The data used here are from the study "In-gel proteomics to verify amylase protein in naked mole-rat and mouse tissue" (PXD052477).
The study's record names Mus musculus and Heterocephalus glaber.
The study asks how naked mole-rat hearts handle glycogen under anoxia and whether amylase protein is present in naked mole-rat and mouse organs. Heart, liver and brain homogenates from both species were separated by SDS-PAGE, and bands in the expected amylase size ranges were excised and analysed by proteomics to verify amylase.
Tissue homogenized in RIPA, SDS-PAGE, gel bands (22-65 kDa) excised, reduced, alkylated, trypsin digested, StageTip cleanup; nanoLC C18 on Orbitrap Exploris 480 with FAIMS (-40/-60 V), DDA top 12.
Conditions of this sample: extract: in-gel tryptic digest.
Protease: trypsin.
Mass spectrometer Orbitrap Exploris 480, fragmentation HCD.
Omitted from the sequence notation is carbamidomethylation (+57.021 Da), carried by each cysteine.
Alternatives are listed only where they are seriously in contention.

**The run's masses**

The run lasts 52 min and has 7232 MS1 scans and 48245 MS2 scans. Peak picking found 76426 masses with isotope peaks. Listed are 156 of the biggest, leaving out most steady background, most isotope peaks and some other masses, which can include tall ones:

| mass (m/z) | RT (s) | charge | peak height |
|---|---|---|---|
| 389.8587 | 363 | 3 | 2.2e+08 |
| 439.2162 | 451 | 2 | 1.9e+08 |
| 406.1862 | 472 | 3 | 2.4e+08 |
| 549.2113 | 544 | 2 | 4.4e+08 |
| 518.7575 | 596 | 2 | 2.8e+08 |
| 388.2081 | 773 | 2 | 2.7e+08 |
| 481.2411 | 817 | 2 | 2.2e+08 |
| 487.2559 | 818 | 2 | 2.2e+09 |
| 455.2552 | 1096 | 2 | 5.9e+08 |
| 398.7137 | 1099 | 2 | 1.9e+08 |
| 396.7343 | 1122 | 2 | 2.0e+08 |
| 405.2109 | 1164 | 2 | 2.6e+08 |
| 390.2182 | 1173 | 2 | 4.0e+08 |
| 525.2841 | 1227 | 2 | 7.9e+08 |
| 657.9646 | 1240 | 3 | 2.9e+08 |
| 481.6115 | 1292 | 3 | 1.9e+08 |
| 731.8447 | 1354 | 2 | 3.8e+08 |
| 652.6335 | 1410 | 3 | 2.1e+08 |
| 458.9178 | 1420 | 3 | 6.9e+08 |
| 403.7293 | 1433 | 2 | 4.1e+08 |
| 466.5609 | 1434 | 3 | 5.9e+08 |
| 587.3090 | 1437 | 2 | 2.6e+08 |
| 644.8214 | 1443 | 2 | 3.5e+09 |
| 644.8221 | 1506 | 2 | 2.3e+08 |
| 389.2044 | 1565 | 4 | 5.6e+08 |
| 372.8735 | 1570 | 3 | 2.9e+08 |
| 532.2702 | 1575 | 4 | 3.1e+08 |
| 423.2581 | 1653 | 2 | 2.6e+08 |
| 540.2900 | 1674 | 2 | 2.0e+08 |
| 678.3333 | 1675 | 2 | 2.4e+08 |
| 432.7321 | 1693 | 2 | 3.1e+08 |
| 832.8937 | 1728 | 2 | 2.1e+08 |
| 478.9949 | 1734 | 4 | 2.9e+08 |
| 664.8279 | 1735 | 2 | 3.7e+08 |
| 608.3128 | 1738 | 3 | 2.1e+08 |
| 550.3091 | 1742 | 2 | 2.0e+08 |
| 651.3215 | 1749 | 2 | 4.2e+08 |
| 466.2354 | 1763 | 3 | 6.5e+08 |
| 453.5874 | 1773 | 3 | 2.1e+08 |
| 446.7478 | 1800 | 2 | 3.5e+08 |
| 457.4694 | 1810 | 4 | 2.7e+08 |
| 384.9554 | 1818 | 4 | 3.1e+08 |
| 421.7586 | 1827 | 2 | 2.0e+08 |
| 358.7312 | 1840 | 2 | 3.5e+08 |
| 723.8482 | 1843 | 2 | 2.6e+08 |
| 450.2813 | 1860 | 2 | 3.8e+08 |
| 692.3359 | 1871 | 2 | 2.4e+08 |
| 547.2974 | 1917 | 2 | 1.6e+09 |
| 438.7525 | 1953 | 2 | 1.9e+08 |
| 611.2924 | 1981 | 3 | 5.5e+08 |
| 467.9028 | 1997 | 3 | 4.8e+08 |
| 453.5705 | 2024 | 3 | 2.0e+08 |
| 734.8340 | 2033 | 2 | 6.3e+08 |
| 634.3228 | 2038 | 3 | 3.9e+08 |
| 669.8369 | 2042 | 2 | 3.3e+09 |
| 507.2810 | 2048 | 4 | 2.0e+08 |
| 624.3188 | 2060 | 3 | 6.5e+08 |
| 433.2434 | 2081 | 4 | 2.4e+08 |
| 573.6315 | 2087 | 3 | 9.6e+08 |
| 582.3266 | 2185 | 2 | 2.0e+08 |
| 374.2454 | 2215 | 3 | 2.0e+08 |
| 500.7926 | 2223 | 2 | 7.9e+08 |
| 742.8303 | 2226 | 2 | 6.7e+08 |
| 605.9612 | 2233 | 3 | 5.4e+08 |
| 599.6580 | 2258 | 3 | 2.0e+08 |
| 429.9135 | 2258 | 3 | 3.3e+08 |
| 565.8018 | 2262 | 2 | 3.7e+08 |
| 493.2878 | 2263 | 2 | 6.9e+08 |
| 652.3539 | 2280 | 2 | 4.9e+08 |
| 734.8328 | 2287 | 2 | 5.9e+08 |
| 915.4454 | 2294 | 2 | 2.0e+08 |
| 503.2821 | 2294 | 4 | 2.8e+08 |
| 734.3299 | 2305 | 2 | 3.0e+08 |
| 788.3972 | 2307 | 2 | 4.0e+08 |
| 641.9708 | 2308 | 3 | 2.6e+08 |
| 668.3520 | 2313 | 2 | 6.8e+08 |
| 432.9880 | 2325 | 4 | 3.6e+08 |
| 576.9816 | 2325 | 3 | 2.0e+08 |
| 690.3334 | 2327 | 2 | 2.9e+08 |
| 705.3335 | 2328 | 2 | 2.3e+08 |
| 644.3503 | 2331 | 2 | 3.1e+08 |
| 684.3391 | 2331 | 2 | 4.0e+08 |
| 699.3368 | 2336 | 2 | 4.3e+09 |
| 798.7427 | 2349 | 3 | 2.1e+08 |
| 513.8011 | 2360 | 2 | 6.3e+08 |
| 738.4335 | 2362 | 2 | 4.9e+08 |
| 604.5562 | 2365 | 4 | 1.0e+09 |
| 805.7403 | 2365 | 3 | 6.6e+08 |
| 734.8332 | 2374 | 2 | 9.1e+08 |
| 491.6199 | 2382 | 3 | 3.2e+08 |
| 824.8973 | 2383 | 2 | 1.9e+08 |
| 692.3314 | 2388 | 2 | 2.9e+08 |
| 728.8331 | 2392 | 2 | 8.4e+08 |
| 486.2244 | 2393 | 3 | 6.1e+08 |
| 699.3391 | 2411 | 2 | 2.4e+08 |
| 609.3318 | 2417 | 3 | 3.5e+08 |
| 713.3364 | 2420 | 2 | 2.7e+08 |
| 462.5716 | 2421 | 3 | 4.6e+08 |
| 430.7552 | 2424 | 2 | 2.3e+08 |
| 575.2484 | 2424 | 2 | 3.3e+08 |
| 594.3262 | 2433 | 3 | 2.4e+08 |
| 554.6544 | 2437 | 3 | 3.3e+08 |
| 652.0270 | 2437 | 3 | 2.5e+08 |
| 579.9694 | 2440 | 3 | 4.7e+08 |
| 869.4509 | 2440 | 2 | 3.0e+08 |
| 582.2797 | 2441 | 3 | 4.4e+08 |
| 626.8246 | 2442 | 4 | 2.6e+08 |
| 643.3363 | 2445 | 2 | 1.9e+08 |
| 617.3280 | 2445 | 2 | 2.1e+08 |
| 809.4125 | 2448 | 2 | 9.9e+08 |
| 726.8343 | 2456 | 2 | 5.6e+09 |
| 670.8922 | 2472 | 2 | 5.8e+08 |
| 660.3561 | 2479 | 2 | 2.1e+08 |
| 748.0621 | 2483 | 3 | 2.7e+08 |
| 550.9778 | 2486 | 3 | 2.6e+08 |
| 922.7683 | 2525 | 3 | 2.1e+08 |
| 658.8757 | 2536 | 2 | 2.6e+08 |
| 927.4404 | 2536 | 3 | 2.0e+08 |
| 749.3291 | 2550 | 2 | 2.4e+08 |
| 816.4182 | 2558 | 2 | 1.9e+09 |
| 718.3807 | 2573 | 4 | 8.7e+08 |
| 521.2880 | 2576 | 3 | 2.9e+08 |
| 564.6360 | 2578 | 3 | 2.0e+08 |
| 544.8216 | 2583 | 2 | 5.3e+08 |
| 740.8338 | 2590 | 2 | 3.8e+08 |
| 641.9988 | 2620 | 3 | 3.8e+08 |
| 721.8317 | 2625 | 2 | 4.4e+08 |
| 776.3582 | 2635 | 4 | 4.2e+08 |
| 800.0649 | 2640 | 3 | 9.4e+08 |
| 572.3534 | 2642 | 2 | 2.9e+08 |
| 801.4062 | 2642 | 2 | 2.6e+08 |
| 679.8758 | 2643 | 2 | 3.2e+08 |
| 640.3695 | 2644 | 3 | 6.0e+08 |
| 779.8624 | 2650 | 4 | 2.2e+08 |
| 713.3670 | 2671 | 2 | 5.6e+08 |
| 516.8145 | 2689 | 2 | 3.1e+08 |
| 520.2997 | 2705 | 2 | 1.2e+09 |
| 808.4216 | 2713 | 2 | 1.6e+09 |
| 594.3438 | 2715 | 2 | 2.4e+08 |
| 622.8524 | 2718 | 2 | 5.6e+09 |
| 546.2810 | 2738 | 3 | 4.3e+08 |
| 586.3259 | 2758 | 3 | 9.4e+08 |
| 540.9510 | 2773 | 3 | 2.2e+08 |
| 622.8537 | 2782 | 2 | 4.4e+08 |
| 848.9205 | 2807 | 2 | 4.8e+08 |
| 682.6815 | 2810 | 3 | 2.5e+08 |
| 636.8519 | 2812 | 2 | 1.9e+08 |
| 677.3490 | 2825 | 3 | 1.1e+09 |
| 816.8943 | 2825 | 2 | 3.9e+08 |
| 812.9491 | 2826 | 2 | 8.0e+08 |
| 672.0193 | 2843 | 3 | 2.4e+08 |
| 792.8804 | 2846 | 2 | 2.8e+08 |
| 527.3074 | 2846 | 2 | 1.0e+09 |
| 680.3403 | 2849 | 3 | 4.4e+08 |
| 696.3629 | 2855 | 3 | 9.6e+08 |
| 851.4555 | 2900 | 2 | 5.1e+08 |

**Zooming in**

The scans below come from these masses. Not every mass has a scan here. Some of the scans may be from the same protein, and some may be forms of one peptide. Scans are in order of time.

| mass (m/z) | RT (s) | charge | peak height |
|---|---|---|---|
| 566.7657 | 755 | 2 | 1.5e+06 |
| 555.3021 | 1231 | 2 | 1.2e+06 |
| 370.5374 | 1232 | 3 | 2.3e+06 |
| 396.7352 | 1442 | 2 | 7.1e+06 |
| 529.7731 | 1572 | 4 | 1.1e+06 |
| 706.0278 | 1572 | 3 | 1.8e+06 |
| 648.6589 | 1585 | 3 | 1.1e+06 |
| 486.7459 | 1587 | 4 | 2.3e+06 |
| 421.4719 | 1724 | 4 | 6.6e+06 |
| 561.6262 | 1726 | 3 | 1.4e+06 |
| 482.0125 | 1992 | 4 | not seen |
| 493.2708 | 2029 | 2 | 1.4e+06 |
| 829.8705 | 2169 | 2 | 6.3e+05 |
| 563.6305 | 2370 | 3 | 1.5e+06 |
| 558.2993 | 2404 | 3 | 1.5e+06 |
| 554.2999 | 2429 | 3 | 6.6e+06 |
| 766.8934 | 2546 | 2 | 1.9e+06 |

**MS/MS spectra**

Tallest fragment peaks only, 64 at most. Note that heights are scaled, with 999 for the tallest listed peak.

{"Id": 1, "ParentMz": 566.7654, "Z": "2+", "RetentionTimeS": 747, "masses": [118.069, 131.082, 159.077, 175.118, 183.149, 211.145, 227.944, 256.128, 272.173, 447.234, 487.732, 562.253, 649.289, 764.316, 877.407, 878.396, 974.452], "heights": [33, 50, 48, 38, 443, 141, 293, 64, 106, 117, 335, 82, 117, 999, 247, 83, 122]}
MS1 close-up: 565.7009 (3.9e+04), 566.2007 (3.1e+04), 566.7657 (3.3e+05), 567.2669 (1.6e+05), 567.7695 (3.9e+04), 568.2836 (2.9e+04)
Interpretation: SAPIN(deam)SDSQGR (0.99)
Protein: Phosphatidylinositol 5-phosphate 4-kinase type-2 beta (Pip4k2b, Q80XI4, Mus musculus)
Ion assignments:
y7: 764.316
internal PI-CO: 183.149
y9^2: 487.732
y8: 877.407
internal PI: 211.145
y9: 974.452
y4: 447.234
y6: 649.289
y5: 562.253
b3: 256.128
a2: 131.082
b2: 159.077
y1: 175.118

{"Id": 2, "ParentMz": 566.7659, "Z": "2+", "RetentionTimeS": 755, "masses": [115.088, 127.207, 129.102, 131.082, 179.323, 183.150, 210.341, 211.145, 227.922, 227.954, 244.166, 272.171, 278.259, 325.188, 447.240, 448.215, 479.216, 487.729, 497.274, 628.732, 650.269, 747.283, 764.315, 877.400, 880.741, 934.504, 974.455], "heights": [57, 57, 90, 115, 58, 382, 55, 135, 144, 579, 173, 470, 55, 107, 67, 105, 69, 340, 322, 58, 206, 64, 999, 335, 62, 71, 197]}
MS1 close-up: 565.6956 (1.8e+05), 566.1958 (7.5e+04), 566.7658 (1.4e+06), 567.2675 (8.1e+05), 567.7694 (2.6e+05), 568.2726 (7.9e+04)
Same precursor as scan 1 and at about the same time. A modification may sit on another residue here, which would move the fragments between the two sites. The peaks in common include scan 1's y7, y8, y9 and y9^2.
Interpretation: SAPINSDSQ(deam)GR (0.95)
Protein: Phosphatidylinositol 5-phosphate 4-kinase type-2 beta (Pip4k2b, Q80XI4, Mus musculus)
Ion assignments:
y7: 764.315
internal PI-CO: 183.150
y9^2: 487.729
y8: 877.400
y6: 650.269
y9: 974.455
internal PI: 211.145
a2: 131.082
internal PIN: 325.188
y4: 448.215
y9-NH3^2: 479.216
y7-NH3: 747.283

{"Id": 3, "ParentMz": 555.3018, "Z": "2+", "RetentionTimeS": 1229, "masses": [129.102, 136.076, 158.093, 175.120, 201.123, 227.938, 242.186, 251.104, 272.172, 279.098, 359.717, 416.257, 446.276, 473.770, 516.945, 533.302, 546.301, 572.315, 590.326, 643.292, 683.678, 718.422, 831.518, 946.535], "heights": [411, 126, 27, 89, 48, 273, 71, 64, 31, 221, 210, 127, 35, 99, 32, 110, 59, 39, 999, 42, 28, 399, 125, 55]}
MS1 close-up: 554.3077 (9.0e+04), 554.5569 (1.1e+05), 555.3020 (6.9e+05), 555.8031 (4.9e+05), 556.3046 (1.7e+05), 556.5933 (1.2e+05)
Interpretation: YDLKGSTVAR (0.99)
Protein: Phosphatidylinositol 5-phosphate 4-kinase type-2 beta (Pip4k2b, Q80XI4, Mus musculus) (or a close relative)
Ion assignments:
y6: 590.326
y7: 718.422
b2: 279.098
y7^2: 359.717
y8^2: 416.257
imm Y: 136.076
y5: 533.302
y9^2: 473.770
y1: 175.120
internal LK: 242.186
a2: 251.104
p-H2O^2: 546.301
y9: 946.535
internal TV: 201.123
y6-H2O: 572.315
y4: 446.276
y1-NH3: 158.093

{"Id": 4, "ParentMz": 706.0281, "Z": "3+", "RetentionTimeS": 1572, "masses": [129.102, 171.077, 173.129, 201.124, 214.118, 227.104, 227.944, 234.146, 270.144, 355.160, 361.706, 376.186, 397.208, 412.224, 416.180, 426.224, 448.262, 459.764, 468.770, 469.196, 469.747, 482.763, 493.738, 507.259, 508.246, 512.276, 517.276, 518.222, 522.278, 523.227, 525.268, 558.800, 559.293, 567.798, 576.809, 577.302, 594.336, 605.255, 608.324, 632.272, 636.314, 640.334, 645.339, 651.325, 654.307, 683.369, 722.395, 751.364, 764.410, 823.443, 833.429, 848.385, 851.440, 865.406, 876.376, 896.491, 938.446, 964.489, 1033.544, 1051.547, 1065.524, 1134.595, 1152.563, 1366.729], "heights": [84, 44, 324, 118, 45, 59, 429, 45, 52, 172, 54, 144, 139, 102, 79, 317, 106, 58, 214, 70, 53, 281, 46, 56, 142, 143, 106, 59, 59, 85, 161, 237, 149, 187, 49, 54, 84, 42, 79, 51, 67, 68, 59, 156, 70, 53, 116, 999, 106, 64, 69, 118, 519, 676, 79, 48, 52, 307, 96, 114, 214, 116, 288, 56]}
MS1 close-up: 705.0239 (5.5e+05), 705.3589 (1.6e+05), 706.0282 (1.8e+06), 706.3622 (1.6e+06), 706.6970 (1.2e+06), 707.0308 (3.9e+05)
Interpretation: TVKHGAGAEISTVNPEQYSK (0.99)
Protein: Phosphatidylinositol 5-phosphate 4-kinase type-2 beta (Pip4k2b, Q80XI4, Mus musculus) (or a close relative)
Ion assignments:
y6: 751.364
y7: 865.406
b9: 851.440
a2: 173.129
b9^2: 426.224
y8: 964.489
y10: 1152.563
b10^2: 482.763
y9: 1065.524
b12-H2O^2: 567.798
internal PEQ: 355.160
y4: 525.268
y6^2: 376.186
y4-NH3: 508.246
y3: 397.208
y7-NH3: 848.385
b2: 201.124
b8: 722.395
b12-H2O: 1134.595
b11: 1051.547
b11-H2O^2: 517.276
b4-H2O: 448.262
b11-H2O: 1033.544
b6: 594.336
y1-H2O: 129.102
y5: 654.307
b9-H2O: 833.429
a9: 823.443
internal PEQY: 518.222
internal PE: 227.104
y4-H2O: 507.259
b8^2: 361.706
b6-NH3: 577.302
b14^2: 683.369
b12^2: 576.809
internal VN: 214.118
y2: 234.146
internal PEQYS: 605.255

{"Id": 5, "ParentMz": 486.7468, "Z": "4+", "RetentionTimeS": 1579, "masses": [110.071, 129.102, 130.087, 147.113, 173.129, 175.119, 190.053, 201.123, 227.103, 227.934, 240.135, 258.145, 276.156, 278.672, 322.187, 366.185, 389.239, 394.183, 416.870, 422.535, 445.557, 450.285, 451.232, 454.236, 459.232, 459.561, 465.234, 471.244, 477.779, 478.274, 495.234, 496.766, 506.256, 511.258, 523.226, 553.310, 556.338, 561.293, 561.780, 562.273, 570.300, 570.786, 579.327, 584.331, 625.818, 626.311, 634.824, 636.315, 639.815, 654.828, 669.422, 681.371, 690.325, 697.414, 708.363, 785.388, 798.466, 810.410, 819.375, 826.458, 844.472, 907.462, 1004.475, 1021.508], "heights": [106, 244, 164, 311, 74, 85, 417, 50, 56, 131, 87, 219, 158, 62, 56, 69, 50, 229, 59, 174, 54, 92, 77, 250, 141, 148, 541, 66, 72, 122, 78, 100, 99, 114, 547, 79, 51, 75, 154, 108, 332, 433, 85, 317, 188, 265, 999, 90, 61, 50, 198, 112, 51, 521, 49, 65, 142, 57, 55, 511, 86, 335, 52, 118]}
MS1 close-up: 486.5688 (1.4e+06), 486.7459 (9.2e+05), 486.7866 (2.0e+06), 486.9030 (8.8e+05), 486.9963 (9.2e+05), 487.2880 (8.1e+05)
Interpretation: HGAGAEISTVNPEQYSKR (0.99)
Protein: Phosphatidylinositol 5-phosphate 4-kinase type-2 beta (Pip4k2b, Q80XI4, Mus musculus) (or a close relative)
Ion assignments:
b6: 523.226
y7: 907.462
y7^2: 454.236
b5: 394.183
y8: 1021.508
y8^2: 511.258
y5: 681.371
imm H: 110.071
b7: 636.315
y1: 175.119
y4: 553.310
a6: 495.234
y6: 810.410
y8-NH3: 1004.475
y11^2: 654.828

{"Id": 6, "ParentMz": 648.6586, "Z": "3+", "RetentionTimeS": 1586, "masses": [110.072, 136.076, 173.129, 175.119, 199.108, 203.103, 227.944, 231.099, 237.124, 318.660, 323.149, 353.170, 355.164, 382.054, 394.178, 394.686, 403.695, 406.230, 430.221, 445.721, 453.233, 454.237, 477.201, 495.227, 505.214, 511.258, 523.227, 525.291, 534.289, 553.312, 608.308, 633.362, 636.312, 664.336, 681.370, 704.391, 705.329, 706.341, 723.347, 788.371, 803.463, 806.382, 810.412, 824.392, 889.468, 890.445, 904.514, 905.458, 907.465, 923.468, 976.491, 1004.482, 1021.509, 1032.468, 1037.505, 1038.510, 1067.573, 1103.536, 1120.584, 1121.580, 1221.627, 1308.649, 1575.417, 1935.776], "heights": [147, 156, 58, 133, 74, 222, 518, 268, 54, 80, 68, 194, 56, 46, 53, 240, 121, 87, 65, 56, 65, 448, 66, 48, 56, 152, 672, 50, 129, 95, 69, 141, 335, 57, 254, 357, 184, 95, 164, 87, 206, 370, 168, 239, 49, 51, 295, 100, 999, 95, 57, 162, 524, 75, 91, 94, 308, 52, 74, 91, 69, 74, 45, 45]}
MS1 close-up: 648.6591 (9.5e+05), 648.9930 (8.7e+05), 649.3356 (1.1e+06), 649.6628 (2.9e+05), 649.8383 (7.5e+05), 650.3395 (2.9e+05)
Same neutral mass as scan 5, at another charge and at about the same time. Shared peaks include that scan's y1, y4, y5, y6, y7, y7^2, y8 and y8^2.
Interpretation: HGAGAEISTVNPEQYSKR (0.99)
Protein: Phosphatidylinositol 5-phosphate 4-kinase type-2 beta (Pip4k2b, Q80XI4, Mus musculus) (or a close relative)
Ion assignments:
y7: 907.465
b6: 523.227
y8: 1021.509
y7^2: 454.237
b9-H2O: 806.382
b7: 636.312
y5: 681.370
b9: 824.392
b8-H2O^2: 353.170
b8-H2O: 705.329
y6: 810.412
b8: 723.347
y8-NH3: 1004.482
imm Y: 136.076
y8^2: 511.258
imm H: 110.072
y1: 175.119
b9-H2O^2: 403.695
b10-H2O: 905.458
b10: 923.468
y4: 553.312
b11+i: 1038.510
y9+i: 1121.580
b11: 1037.505
b7^2: 318.660
y9: 1120.584
y11: 1308.649
y10: 1221.627
b4: 323.149
b10-H2O^2: 453.233
b6-H2O: 505.214
internal PEQ: 355.164
y7-NH3^2: 445.721
y7-NH3: 890.445

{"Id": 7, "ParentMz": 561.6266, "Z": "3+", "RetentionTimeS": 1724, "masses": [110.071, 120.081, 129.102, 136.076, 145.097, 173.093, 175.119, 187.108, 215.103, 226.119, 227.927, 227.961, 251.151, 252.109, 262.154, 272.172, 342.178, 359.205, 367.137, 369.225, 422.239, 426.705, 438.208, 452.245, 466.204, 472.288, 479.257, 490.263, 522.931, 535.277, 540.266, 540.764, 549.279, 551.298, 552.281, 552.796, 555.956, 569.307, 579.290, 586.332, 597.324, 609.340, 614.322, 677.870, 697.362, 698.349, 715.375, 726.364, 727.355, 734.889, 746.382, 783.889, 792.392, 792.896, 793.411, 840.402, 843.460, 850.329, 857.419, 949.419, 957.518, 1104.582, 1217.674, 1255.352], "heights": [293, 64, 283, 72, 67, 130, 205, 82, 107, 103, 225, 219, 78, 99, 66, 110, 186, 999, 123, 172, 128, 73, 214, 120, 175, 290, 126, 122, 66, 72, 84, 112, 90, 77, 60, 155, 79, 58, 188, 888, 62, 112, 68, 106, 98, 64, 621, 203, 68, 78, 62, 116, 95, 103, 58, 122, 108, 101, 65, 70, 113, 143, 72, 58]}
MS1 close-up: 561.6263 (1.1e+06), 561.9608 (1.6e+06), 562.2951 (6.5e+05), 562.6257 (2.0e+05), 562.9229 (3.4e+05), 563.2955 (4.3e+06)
Interpretation: VDNHLFNKENLPSR (0.99)
Protein: Phosphatidylinositol 5-phosphate 4-kinase type-2 beta (Pip4k2b, Q80XI4, Mus musculus)
Ion assignments:
y3: 359.205
y5: 586.332
y6: 715.375
imm H: 110.071
y4: 472.288
a4: 438.208
y1: 175.119
b6: 726.364
b5: 579.290
y3-NH3: 342.178
b4: 466.204
y9^2: 552.796
y9: 1104.582
y7^2: 422.239
y8^2: 479.257
internal DNH: 367.137
y12^3: 490.263
b7: 840.402
y11^3: 452.245
y13-NH3^2: 783.889
y8: 957.518
y10^2: 609.340
b9-NH3^2: 540.764
y7: 843.460
b2: 215.103
y11^2: 677.870
y13^2+i: 792.896
internal NH: 252.109
y6-H2O: 697.362
y13^2: 792.392
b9^2: 549.279
b9-H2O^2: 540.266
a2: 187.108
p-NH3^3: 555.956
internal HL: 251.151
y12^2: 734.889
a5: 551.298
y10: 1217.674
y2: 262.154
imm F: 120.081
y6-NH3: 698.349
y5-NH3: 569.307

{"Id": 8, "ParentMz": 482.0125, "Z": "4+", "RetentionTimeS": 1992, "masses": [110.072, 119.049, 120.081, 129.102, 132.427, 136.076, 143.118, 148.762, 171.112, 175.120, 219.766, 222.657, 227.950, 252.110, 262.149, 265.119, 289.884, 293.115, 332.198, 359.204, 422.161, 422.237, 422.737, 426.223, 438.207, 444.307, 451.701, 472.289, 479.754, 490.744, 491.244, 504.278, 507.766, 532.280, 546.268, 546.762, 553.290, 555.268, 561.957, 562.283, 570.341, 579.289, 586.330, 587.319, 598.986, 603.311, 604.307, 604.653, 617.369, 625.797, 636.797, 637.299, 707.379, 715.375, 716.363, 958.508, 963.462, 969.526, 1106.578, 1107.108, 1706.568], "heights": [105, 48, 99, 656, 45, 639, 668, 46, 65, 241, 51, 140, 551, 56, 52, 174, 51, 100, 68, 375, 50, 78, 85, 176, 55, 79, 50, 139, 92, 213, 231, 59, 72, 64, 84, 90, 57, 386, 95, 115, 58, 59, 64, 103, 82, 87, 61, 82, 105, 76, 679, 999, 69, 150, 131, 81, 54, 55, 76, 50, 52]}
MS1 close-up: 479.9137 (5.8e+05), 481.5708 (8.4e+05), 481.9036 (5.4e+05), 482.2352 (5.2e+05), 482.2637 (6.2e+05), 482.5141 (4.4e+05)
Against scan 7, the neutral mass is about 242.16 Da heavier. Shared peaks include that scan's y1, y2, y3, y4, y5, y6 and y7^2.
Interpretation: IKVDNHLFN(deam)KENLPSR (0.55) / IKVDNHLFNKEN(deam)LPSR (0.45)
The site of the modification is ambiguous.
Protein: Phosphatidylinositol 5-phosphate 4-kinase type-2 beta (Pip4k2b, Q80XI4, Mus musculus)
Ion assignments, taking the likeliest candidate:
y3: 359.204
y1: 175.120
y6: 715.375
y4: 472.289
imm H: 110.072
imm F: 120.081
y14^3: 561.957
y8^2: 479.754
y7^2+i: 422.737
y15^3: 604.653
y8: 958.508
y7^2: 422.237
b6: 707.379
y5: 586.330
y9^2: 553.290
y2: 262.149

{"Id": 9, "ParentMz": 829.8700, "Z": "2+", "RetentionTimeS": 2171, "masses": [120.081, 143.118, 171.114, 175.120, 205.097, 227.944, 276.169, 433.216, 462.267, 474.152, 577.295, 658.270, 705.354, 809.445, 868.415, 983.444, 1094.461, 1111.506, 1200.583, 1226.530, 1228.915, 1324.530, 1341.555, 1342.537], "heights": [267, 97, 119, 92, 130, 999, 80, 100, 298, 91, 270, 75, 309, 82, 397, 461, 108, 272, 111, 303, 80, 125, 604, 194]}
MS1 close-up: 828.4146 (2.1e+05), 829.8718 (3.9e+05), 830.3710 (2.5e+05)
Interpretation: FGIDDQDYQN(deam)SVTR (0.98)
Protein: Phosphatidylinositol 5-phosphate 4-kinase type-2 beta (Pip4k2b, Q80XI4, Mus musculus)
Ion assignments:
y11: 1341.555
y8: 983.444
y7: 868.415
y6: 705.354
y10: 1226.530
y4: 462.267
y9: 1111.506
y5: 577.295
imm F: 120.081
b2: 205.097
y11-NH3: 1324.530
internal GI: 171.114
internal GI-CO: 143.118
y1: 175.120
y2: 276.169

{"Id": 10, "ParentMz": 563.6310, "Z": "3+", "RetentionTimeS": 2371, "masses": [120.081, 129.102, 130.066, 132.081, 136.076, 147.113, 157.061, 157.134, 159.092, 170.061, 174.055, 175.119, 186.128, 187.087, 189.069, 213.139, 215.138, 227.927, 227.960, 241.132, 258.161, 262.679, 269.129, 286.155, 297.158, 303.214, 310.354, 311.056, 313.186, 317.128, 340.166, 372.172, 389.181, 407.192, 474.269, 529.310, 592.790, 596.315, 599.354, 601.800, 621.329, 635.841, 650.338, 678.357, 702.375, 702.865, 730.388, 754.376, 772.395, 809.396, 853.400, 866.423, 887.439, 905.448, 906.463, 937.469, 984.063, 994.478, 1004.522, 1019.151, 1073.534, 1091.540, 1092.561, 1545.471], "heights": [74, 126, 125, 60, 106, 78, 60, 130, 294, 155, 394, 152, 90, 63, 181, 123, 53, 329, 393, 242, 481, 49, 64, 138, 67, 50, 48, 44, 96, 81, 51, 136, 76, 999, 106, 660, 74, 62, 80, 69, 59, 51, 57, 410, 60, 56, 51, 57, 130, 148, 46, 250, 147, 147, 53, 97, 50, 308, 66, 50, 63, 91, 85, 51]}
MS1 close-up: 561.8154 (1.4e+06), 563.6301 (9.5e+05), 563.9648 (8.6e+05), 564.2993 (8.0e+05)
Interpretation: WVAIQSVSAW(diox)PEKR (0.85)
Protein: Cytosolic non-specific dipeptidase (Cndp2, Q9D1A2, Mus musculus)
Ion assignments:
y4: 529.310
a2: 258.161
imm W: 159.092
y1: 175.119
y7-H2O: 887.439
y7: 905.448
b2: 286.155
internal AIQ: 313.186
y10-NH3^2: 601.800
y8: 1004.522
y9-H2O: 1073.534
y12^2: 702.375
y2: 303.214

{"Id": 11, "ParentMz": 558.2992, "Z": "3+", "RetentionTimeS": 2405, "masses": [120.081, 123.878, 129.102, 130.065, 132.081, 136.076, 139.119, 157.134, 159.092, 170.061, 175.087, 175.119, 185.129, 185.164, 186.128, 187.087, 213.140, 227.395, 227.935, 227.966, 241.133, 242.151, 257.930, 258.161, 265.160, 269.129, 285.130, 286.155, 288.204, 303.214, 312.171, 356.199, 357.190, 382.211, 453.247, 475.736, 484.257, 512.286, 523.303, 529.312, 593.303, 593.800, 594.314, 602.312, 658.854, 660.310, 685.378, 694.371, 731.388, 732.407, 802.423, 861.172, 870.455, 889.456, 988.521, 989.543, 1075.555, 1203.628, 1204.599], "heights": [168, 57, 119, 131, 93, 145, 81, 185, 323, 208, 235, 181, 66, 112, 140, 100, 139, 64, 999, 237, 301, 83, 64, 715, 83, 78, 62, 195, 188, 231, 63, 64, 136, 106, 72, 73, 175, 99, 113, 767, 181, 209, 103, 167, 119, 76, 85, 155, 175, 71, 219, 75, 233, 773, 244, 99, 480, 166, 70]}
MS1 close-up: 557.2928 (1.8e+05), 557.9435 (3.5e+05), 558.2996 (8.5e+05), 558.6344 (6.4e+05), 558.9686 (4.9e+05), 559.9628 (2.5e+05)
Against scan 10, this peptide measures about 16.00 Da lighter. The peaks in common include scan 10's b2, y1, y2 and y4. Moved by the same mass, divided by the ion's charge: scan 10's y7 to 889.456, y8 to 988.521, y12^2 to 694.371.
Interpretation: WVAIQSVSAW(ox)PEKR (0.90)
Protein: Cytosolic non-specific dipeptidase (Cndp2, Q9D1A2, Mus musculus)
Ion assignments:
y7: 889.456
y4: 529.312
a2: 258.161
y9: 1075.555
imm W: 159.092
y8: 988.521
y2: 303.214
y6: 802.423
y10-NH3^2: 593.800
b2: 286.155
internal AI-CO: 157.134
y10-H2O^2: 593.303
y1: 175.119
y5: 731.388
y10^2: 602.312
y10: 1203.628
y12^2: 694.371
b3: 357.190
y11^2: 658.854
y4-NH3: 512.286
b6: 685.378
internal IQ: 242.151
y4^2: 265.160
internal AI: 185.129

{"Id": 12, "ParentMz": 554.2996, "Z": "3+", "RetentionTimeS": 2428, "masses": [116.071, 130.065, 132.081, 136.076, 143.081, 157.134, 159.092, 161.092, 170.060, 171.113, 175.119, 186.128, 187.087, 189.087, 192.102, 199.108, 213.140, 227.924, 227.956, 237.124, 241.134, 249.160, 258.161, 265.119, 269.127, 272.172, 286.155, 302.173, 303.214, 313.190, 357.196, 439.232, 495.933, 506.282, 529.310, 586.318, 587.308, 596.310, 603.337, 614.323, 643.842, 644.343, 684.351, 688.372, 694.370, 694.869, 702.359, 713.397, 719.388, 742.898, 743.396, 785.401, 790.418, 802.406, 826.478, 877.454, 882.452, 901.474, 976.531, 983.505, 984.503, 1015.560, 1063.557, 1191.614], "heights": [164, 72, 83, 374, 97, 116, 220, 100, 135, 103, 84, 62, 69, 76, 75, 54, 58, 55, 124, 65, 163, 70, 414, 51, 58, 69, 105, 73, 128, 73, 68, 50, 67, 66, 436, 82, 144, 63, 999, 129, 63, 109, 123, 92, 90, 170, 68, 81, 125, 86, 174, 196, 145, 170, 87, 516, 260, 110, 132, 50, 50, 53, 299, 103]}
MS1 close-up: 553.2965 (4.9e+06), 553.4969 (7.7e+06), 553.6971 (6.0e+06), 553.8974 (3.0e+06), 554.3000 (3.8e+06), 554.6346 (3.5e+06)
Against scan 11, this peptide measures about 12.00 Da lighter. Recurring here: scan 11's b2, b3, y1, y2 and y4. Moved by the same mass: scan 11's y5 to 719.388, y6 to 790.418, y7 to 877.454, y8 to 976.531, y9 to 1063.557.
Interpretation: WVAIQSVSAW(kyn)PEKR (0.90)
Protein: Cytosolic non-specific dipeptidase (Cndp2, Q9D1A2, Mus musculus)
Ion assignments:
y7: 877.454
y4: 529.310
a2: 258.161
y9: 1063.557
imm W: 159.092
y6: 790.418
y10-H2O^2: 587.308
y8: 976.531
y2: 303.214
y5: 719.388
y11-NH3^2: 644.343
b2: 286.155
y10: 1191.614
y12^2: 688.372
y1: 175.119
internal AIQ: 313.190
y5-NH3: 702.359
b3: 357.196
y11-H2O^2: 643.842
y10^2: 596.310
y7^2: 439.232

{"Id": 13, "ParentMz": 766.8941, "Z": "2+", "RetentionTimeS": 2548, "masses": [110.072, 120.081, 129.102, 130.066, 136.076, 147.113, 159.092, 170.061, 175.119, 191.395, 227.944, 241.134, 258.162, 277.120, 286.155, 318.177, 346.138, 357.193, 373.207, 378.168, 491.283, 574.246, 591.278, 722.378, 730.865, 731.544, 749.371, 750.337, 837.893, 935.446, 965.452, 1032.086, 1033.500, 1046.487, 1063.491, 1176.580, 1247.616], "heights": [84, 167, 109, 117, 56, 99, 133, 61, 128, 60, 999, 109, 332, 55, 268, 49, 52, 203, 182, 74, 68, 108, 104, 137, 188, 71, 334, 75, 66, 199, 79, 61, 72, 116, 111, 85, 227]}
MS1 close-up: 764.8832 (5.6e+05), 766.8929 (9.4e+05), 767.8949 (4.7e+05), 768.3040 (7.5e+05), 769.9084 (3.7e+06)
Compared with scan 10, this peptide measures about 156.10 Da lighter. Shared peaks include scan 10's b2. Shifted by that mass: that scan's y2 to 147.113 (y1 here), y4 to 373.207 (y3 here).
Interpretation: WVAIQSVSAW(diox)PEK (0.90)
Protein: Cytosolic non-specific dipeptidase (Cndp2, Q9D1A2, Mus musculus)
Ion assignments:
a2: 258.162
b2: 286.155
y11: 1247.616
b3: 357.193
y8: 935.446
y3: 373.207
imm W: 159.092
y9-NH3: 1046.487
y9: 1063.491
y1-H2O: 129.102
y4-NH3: 574.246
y4: 591.278
y1: 147.113
y10: 1176.580

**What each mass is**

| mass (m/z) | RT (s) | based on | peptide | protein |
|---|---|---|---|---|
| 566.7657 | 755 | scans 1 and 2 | SAPIN(deam)SDSQGR | Pip4k2b |
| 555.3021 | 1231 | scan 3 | YDLKGSTVAR | Pip4k2b (or a close relative) |
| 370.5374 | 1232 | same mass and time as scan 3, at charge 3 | YDLKGSTVAR | Pip4k2b (or a close relative) |
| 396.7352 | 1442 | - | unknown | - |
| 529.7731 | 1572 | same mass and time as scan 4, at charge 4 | TVKHGAGAEISTVNPEQYSK | Pip4k2b (or a close relative) |
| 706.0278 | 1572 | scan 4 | TVKHGAGAEISTVNPEQYSK | Pip4k2b (or a close relative) |
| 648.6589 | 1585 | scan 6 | HGAGAEISTVNPEQYSKR | Pip4k2b (or a close relative) |
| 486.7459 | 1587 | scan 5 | HGAGAEISTVNPEQYSKR | Pip4k2b (or a close relative) |
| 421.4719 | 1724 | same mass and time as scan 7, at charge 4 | VDNHLFNKENLPSR | Pip4k2b |
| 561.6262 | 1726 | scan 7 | VDNHLFNKENLPSR | Pip4k2b |
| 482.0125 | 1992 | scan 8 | IKVDNHLFN(deam)KENLPSR (site uncertain) | Pip4k2b |
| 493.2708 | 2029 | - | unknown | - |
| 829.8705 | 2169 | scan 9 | FGIDDQDYQN(deam)SVTR | Pip4k2b |
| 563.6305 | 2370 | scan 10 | WVAIQSVSAW(diox)PEKR | Cndp2 |
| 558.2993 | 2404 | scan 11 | WVAIQSVSAW(ox)PEKR | Cndp2 |
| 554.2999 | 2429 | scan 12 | WVAIQSVSAW(kyn)PEKR | Cndp2 |
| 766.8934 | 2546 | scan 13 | WVAIQSVSAW(diox)PEK | Cndp2 |

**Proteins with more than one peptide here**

- Scans 1, 2, 3, 4, 5, 6, 7, 8 and 9: 7 peptides of Phosphatidylinositol 5-phosphate 4-kinase type-2 beta (Pip4k2b, Q80XI4, Mus musculus). These scans cover residues 77-92, 110-134, 215-224 and 386-406 of its 416 residues. 3 of the peptides could also come from a close relative.
- Scans 10, 11, 12 and 13: 2 peptides of Cytosolic non-specific dipeptidase (Cndp2, Q9D1A2, Mus musculus). These scans cover residues 25-38 of its 475 residues.